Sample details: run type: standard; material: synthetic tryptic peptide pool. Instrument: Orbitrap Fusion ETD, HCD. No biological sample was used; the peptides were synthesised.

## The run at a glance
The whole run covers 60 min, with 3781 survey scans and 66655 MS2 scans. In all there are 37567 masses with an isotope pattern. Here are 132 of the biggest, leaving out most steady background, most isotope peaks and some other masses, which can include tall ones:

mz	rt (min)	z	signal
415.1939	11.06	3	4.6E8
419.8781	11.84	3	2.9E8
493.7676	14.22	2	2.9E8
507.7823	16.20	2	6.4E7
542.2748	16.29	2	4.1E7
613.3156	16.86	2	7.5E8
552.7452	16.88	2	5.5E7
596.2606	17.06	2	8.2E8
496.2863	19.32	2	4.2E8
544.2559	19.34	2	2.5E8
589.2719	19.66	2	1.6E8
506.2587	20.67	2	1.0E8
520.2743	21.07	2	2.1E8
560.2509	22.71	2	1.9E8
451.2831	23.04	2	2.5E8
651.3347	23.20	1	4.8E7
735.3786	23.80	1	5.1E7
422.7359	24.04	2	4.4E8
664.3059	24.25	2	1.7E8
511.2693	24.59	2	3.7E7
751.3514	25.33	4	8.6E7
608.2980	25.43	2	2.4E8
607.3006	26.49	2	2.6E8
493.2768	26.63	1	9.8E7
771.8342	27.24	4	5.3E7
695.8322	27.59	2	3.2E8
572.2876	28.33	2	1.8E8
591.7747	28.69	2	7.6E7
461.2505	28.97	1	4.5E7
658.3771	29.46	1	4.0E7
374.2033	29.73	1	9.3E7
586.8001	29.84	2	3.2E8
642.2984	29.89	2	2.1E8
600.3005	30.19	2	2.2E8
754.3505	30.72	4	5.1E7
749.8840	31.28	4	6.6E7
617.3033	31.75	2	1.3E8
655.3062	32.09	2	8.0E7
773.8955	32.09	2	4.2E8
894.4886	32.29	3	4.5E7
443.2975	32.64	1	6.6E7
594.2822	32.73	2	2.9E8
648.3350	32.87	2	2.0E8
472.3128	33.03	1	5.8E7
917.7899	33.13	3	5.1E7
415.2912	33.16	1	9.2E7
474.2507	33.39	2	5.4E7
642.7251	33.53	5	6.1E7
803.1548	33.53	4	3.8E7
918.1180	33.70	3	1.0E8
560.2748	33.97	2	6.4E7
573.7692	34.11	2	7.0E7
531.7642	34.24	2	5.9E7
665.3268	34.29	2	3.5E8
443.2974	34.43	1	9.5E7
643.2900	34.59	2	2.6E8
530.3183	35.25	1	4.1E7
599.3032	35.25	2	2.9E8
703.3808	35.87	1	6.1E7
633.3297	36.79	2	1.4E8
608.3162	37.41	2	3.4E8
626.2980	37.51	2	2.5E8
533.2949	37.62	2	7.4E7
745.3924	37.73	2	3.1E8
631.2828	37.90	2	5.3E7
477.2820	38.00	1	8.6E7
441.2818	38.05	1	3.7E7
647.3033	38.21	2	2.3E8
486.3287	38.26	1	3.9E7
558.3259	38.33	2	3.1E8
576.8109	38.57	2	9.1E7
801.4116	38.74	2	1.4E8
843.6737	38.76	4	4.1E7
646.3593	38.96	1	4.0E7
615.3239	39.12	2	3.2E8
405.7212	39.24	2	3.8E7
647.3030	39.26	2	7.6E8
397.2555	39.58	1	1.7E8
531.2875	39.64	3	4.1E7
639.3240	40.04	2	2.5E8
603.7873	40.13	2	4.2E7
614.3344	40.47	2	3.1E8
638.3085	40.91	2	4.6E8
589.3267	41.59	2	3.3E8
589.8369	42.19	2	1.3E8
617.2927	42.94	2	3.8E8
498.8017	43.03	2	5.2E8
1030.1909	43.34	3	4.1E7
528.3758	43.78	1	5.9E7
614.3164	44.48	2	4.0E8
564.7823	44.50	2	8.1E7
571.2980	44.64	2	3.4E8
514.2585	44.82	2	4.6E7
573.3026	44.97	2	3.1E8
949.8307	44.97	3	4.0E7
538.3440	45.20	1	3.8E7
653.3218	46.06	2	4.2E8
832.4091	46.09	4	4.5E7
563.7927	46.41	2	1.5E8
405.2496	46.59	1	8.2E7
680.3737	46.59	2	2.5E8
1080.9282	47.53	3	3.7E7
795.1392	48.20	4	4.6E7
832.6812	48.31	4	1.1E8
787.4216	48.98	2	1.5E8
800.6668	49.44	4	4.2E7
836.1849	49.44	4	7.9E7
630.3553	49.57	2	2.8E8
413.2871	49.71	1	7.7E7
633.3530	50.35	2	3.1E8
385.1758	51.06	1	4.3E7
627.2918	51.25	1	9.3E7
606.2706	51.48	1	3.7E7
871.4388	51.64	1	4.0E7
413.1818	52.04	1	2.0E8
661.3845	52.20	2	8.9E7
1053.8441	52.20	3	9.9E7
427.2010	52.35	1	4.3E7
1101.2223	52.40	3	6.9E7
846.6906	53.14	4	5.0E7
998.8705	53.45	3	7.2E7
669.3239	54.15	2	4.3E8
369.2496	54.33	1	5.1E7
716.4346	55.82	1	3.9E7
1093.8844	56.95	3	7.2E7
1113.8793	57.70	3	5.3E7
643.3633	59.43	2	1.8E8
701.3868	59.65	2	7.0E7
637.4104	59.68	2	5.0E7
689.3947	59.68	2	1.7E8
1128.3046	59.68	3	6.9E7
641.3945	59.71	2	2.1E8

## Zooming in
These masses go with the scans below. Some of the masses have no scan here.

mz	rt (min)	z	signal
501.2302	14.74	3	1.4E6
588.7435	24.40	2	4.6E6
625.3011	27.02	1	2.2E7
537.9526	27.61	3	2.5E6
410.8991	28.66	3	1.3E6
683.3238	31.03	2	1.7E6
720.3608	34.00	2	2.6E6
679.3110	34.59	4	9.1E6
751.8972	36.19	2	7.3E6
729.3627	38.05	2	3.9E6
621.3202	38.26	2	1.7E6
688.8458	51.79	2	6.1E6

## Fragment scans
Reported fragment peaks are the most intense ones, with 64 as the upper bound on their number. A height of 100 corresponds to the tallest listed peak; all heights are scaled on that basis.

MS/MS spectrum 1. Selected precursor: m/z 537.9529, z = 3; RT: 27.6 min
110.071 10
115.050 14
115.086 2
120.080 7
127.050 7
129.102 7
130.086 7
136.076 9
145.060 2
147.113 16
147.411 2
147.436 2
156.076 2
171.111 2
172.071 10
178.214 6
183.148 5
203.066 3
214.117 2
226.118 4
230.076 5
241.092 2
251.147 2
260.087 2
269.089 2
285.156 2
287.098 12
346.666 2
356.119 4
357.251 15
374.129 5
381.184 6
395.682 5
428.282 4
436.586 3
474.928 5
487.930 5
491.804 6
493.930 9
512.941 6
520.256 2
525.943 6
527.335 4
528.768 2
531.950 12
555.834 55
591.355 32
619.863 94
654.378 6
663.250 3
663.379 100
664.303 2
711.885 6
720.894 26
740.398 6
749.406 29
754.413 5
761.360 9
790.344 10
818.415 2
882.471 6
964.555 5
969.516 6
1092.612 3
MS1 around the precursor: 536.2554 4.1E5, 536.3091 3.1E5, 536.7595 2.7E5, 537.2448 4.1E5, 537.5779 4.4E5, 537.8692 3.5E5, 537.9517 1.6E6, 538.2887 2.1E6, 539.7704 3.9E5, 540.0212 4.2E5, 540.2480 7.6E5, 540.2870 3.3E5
First choice: GGGDSGAGALERGVAPIK
Probability correct: 99%
Interpreted peaks:
115.050  b2
127.050  internal SG-H2O
129.102  y1-H2O
130.086  y1-NH3
145.060  internal SG
147.113  y1
171.111  internal VA
172.071  b3
203.066  internal DS
230.076  internal GGD
260.087  internal GDS
269.089  b4-H2O
287.098  b4
356.119  b5-H2O
357.251  y3
374.129  b5
428.282  y4
491.804  y9^2
531.950  precursor-H2O^3
555.834  y11^2
591.355  y12^2
619.863  y13^2
654.378  y14-H2O^2
663.379  y14^2
711.885  y15-H2O^2
720.894  y15^2
740.398  y16-H2O^2
749.406  y16^2

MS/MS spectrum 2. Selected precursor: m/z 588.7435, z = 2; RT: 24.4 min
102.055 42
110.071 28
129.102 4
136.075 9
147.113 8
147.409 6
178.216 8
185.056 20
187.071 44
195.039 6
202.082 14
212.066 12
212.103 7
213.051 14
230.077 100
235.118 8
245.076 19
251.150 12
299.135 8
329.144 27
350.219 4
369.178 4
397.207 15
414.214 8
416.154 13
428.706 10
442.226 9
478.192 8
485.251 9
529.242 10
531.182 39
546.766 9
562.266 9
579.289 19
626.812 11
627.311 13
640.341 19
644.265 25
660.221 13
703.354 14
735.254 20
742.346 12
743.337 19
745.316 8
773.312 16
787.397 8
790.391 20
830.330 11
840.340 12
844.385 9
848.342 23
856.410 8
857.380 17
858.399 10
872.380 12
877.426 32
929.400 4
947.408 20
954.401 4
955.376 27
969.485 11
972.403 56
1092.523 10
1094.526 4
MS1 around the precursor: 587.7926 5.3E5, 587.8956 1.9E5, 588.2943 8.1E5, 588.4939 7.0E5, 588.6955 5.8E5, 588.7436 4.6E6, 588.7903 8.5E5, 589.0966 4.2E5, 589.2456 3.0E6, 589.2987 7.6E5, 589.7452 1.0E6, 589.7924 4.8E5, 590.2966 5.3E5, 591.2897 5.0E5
First choice: DNVIHYDDEG
Probability correct: 99%
Interpreted peaks:
102.055  immonium E
110.071  immonium H
136.075  immonium Y
187.071  y2-H2O
202.082  a2
212.066  b2-H2O
213.051  b2-NH3
230.077  b2
245.076  internal DE
251.150  internal IH
329.144  b3
350.219  internal VIH
414.214  internal IHY
416.154  internal HYD
442.226  b4
478.192  b8-NH3^2
529.242  internal IHYD
531.182  internal HYDD
562.266  b5-NH3
579.289  b5
735.254  y6
742.346  b6
830.330  y7-H2O
840.340  b7-NH3
848.342  y7
857.380  b7
929.400  y8-H2O
947.408  y8
954.401  b8-H2O
955.376  b8-NH3
972.403  b8

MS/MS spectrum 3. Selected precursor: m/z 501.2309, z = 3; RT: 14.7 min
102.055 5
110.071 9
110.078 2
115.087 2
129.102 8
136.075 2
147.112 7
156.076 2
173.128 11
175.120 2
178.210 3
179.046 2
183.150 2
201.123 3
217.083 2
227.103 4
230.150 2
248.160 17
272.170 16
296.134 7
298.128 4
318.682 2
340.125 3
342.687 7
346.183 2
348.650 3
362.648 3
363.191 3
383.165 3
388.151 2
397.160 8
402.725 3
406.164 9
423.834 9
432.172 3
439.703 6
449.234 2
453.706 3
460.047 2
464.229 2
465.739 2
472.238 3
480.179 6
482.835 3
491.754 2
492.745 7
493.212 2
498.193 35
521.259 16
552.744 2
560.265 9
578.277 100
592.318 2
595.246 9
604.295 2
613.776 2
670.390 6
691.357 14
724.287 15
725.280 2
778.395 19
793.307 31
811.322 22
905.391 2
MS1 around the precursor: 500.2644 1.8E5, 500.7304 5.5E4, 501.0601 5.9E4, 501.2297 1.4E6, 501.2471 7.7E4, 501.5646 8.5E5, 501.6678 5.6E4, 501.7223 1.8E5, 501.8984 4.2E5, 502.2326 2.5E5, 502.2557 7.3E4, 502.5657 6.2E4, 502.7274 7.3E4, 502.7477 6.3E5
First choice: SAHSDPESLGGTDTK
Probability correct: 99%
Interpreted peaks:
102.055  immonium E
110.071  immonium H
129.102  y1-H2O
147.112  y1
173.128  internal SL-CO
201.123  internal SL
217.083  internal ES
227.103  internal PE
230.150  y2-H2O
248.160  y2
296.134  b3
298.128  b6^2
340.125  internal HSD
346.183  y7^2
362.648  b7^2
363.191  y3
383.165  b4
397.160  b8-H2O^2
406.164  b8^2
453.706  b9-H2O^2
464.229  y4
480.179  b5-H2O
498.193  b5
521.259  y5
560.265  y11^2
578.277  y6
595.246  b6
691.357  y7
724.287  b7
725.280  b7+i
778.395  y8
793.307  b8-H2O
811.322  b8

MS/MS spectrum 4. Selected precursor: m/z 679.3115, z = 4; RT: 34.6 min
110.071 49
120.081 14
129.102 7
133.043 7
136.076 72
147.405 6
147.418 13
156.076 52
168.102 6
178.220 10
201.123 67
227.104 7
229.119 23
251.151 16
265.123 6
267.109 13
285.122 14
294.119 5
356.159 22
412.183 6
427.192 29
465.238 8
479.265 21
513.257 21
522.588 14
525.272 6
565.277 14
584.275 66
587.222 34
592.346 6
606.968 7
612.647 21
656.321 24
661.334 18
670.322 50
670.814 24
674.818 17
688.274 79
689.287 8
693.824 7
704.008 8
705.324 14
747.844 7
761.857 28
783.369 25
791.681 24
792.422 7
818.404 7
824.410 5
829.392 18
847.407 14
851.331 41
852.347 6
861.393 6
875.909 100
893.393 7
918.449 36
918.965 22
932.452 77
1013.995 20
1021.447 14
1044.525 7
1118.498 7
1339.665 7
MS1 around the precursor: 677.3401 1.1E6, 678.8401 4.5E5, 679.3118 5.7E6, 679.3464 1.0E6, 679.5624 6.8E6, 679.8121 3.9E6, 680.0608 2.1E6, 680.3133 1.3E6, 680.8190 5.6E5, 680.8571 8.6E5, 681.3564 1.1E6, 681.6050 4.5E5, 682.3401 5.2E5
First choice: DILHLAEHDGTHPEQGLYTC[+57.0215]AAEH
Probability correct: 99%
Interpreted peaks:
110.071  immonium H
133.043  immonium C(cam)
136.076  immonium Y
156.076  y1
201.123  a2
227.104  internal PE
229.119  b2
251.151  internal LH
265.123  internal YT
267.109  y2-H2O
285.122  y2
294.119  y5^2
356.159  y3
412.183  internal PEQG
427.192  y4
465.238  b8^2
479.265  b4
522.588  b14^3
525.272  internal PEQGL
565.277  b15^3
584.275  b16^3
587.222  y5
592.346  b5
661.334  b12-H2O^2
670.322  b12^2
670.814  b12^2+i
674.818  precursor-H2O^4
688.274  y6
689.287  y6+i
747.844  y13-H2O^2
783.369  b14^2
791.681  y21^3
792.422  b7
829.392  y22^3
847.407  b15^2
851.331  y7
852.347  y7+i
875.909  b16^2
893.393  y16^2
932.452  b17^2
1013.995  b18^2
1021.447  y9
1044.525  b9
1118.498  y20^2
1339.665  b12

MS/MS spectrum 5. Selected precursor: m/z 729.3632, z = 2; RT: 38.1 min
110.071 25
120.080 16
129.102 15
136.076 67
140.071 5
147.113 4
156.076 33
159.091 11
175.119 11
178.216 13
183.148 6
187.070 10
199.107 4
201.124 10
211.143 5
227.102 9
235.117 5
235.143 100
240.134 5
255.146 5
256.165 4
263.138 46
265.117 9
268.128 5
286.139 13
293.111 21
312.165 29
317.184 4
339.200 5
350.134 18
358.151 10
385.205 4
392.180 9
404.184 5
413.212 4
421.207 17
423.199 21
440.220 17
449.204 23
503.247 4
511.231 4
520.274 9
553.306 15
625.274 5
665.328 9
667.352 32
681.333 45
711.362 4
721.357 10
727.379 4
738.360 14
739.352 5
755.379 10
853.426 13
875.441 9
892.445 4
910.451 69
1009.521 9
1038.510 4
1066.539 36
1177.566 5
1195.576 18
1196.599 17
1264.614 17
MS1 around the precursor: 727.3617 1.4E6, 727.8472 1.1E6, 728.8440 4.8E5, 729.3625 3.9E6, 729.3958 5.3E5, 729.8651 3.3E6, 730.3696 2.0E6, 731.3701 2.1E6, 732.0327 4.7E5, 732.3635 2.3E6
First choice: VYEGVGWNIQGVH
Probability correct: 99%
Interpreted peaks:
110.071  immonium H
136.076  immonium Y
156.076  y1
159.091  immonium W
187.070  internal EG
235.143  a2
255.146  y2
263.138  b2
265.117  internal YE-CO
268.128  internal EGV-H2O
286.139  internal EGV
293.111  internal YE
312.165  y3
350.134  internal YEG
358.151  internal GWN
392.180  b3
413.212  internal NIQG
421.207  a4
423.199  y4-NH3
440.220  y4
449.204  b4
553.306  y5
667.352  y6
853.426  y7
910.451  y8
1009.521  y9
1066.539  y10
1177.566  y11-H2O
1195.576  y11
1196.599  y11+i

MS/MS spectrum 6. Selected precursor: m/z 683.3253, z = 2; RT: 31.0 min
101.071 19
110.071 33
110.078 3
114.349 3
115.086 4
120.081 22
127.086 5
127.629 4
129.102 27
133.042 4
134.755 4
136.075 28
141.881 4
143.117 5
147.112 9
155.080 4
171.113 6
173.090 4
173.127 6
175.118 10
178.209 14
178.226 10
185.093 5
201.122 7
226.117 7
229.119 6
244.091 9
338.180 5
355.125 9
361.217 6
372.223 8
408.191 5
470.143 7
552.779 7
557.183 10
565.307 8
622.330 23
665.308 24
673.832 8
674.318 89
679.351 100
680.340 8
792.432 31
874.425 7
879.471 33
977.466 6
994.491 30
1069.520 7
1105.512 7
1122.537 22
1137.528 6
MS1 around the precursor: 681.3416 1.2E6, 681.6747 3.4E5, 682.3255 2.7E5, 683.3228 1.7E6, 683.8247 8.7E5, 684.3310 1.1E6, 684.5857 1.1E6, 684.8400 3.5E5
First choice: QDQDSLGGGFSVR
Probability correct: 99%
Interpreted peaks:
101.071  a1
120.081  immonium F
143.117  internal LG-CO
171.113  internal LG
173.127  internal SL-CO
175.118  y1
201.122  internal SL
244.091  b2
355.125  b3-NH3
361.217  y3
470.143  b4-NH3
552.779  y11-H2O^2
557.183  b5-NH3
565.307  y5
622.330  y6
674.318  precursor-H2O^2
679.351  y7
792.432  y8
879.471  y9
977.466  y10-NH3
994.491  y10
1105.512  y11-NH3
1122.537  y11

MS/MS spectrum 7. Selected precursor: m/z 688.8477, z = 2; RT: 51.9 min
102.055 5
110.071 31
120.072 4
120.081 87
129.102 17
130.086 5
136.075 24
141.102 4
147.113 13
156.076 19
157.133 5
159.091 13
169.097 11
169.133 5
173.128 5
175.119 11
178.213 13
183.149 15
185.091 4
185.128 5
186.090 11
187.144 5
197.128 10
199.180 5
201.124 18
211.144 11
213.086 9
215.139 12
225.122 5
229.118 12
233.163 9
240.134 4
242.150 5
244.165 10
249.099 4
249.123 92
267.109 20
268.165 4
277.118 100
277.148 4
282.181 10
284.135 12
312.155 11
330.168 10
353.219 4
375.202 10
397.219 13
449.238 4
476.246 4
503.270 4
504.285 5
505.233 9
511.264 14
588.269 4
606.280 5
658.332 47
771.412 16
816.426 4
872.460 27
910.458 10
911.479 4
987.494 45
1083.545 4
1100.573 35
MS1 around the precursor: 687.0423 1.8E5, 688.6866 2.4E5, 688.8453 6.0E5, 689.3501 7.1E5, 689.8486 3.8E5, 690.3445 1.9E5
First choice: FEIDTLFNLQH
Probability correct: 99%
Interpreted peaks:
102.055  immonium E
110.071  immonium H
120.081  immonium F
156.076  y1
187.144  internal TL-CO
197.128  internal TL-H2O
201.124  internal ID-CO
215.139  internal TL
229.118  internal ID
242.150  internal LQ
249.123  a2
267.109  y2-NH3
277.118  b2
284.135  y2
312.155  internal IDT-H2O
330.168  internal IDT
375.202  internal LFN
397.219  y3
476.246  internal TLFN
505.233  b4
511.264  y4
588.269  b5-H2O
606.280  b5
658.332  y5
771.412  y6
872.460  y7
987.494  y8
1083.545  y9-NH3
1100.573  y9

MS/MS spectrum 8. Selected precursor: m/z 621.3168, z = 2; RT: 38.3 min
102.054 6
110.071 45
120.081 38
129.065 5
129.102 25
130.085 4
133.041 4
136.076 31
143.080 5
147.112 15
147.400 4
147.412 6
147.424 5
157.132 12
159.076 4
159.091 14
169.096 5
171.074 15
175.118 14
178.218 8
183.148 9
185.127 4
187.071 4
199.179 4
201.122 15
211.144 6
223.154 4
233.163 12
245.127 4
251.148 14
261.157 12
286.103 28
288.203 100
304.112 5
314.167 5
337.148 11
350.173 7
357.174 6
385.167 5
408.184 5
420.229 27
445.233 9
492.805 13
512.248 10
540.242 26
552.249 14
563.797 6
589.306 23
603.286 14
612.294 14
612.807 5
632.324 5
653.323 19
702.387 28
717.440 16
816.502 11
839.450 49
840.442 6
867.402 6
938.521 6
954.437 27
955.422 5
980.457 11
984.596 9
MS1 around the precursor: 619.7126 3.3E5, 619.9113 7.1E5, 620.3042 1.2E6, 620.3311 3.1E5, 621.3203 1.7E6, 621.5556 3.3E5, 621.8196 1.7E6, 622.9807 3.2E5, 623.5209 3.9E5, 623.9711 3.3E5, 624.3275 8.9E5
First choice: DSTVHIWDLR
Probability correct: 99%
Interpreted peaks:
110.071  immonium H
159.091  immonium W
175.118  y1
201.122  internal TV
223.154  internal HI-CO
251.148  internal HI
286.103  b3-H2O
288.203  y2
304.112  b3
385.167  b4-H2O
420.229  y6^2
512.248  a5
540.242  b5
552.249  internal HIWD
563.797  y9^2
589.306  y4
612.807  precursor-NH3^2
653.323  b6
702.387  y5
839.450  y6
840.442  y6+i
938.521  y7
954.437  b8

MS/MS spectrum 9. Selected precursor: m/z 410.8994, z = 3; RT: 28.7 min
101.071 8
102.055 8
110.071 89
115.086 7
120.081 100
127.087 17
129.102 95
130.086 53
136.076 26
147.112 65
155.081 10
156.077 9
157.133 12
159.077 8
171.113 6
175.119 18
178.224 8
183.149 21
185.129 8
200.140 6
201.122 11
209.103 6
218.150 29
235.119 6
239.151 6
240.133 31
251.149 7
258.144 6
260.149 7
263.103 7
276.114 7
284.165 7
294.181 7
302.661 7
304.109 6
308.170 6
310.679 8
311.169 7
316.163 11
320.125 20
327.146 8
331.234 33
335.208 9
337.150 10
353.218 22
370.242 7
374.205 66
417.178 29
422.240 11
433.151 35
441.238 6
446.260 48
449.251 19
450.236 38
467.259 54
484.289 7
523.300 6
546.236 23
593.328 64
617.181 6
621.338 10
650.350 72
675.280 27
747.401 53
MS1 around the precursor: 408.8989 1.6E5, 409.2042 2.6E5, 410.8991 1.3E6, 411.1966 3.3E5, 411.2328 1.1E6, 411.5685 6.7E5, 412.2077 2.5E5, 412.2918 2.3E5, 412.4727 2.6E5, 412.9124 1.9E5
First choice: QKLNPGFDLAK
Probability correct: 99%
Interpreted peaks:
101.071  a1
120.081  b2-H2O^2
127.087  internal PG-CO
129.102  y1-H2O
130.086  y1-NH3
147.112  y1
155.081  internal PG
157.133  internal LA-CO
185.129  internal LA
200.140  y2-H2O
201.122  y2-NH3
218.150  y2
239.151  b2-H2O
240.133  b2-NH3
263.103  internal FD
310.679  b6-H2O^2
311.169  b6-NH3^2
320.125  internal GFD
331.234  y3
353.218  b3-NH3
370.242  b3
374.205  y7^2
417.178  internal PGFD
446.260  y4
467.259  b4-NH3
484.289  b4
593.328  y5
621.338  b6-NH3
650.350  y6
747.401  y7

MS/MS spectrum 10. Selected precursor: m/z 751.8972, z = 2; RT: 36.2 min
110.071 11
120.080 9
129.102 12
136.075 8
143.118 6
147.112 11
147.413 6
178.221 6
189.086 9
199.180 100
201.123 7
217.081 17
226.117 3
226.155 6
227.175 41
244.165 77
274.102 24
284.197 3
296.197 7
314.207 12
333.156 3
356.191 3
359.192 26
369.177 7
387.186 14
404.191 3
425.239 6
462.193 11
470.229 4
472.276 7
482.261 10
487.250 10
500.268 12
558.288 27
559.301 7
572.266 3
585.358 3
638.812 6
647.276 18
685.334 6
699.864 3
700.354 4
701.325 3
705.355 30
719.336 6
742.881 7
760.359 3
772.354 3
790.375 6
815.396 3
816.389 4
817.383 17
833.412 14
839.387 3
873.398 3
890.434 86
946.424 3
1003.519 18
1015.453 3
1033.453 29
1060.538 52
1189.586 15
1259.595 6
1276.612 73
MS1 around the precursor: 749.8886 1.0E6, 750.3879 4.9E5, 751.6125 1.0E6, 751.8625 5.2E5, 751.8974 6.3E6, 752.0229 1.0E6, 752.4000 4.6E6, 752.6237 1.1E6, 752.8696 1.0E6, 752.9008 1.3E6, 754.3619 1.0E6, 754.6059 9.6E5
First choice: LISEGLGQFAQDPK
Probability correct: 99%
Interpreted peaks:
120.080  immonium F
129.102  y1-H2O
147.112  y1
189.086  internal SE-CO
199.180  a2
201.123  internal IS
217.081  internal SE
226.155  y2-H2O
227.175  b2
244.165  y2
274.102  internal SEG
296.197  b3-H2O
314.207  b3
333.156  internal GQF
356.191  internal GLGQ
359.192  y3
387.186  internal ISEG
404.191  internal GQFA
425.239  b4-H2O
462.193  internal FAQD
472.276  a5
482.261  b5-H2O
487.250  y4
500.268  b5
558.288  y5
559.301  y5+i
638.812  y12^2
705.355  y6
815.396  y7-H2O
816.389  y7-NH3
833.412  y7
890.434  y8
1003.519  y9
1060.538  y10
1189.586  y11
1276.612  y12

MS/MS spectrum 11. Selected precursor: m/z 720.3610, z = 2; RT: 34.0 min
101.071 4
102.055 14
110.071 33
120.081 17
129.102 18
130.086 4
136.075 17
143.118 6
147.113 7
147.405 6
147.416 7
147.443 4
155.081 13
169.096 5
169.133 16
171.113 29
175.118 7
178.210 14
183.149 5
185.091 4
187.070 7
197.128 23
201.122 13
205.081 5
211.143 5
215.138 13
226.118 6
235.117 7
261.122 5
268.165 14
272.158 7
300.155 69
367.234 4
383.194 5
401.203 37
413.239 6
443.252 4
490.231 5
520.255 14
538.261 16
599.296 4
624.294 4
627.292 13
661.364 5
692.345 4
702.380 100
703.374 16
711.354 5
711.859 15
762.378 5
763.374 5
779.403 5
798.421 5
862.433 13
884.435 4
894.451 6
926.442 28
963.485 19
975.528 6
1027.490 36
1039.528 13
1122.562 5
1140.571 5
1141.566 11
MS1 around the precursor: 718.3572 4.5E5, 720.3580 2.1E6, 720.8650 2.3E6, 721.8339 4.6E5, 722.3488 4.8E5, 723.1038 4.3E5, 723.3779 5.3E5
First choice: LGELTM[+15.9949]QLHPVAD
Probability correct: 99%
Interpreted peaks:
101.071  immonium Q
102.055  immonium E
110.071  immonium H
143.118  a2
169.133  internal PV-CO
171.113  b2
187.070  y2-H2O
197.128  internal PV
205.081  y2
215.138  internal LT
235.117  internal HP
268.165  internal PVA
272.158  a3
300.155  b3
383.194  y4-H2O
401.203  y4
413.239  b4
490.231  internal LTM[+15.9949]Q
538.261  y5
711.354  precursor-H2O^2
762.378  y7-NH3
779.403  y7
862.433  y8-CH4SO
926.442  y8
963.485  y9-CH4SO
975.528  b9-CH4SO
1027.490  y9
1039.528  b9
1122.562  y10-H2O
1140.571  y10

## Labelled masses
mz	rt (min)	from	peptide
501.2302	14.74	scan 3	SAHSDPESLGGTDTK
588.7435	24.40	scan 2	DNVIHYDDEG
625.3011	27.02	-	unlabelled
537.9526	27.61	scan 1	GGGDSGAGALERGVAPIK
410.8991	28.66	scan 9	QKLNPGFDLAK
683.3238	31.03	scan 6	QDQDSLGGGFSVR
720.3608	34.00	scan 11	LGELTM[+15.9949]QLHPVAD
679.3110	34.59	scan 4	DILHLAEHDGTHPEQGLYTC[+57.0215]AAEH
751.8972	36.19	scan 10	LISEGLGQFAQDPK
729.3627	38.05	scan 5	VYEGVGWNIQGVH
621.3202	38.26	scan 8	DSTVHIWDLR
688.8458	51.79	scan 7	FEIDTLFNLQH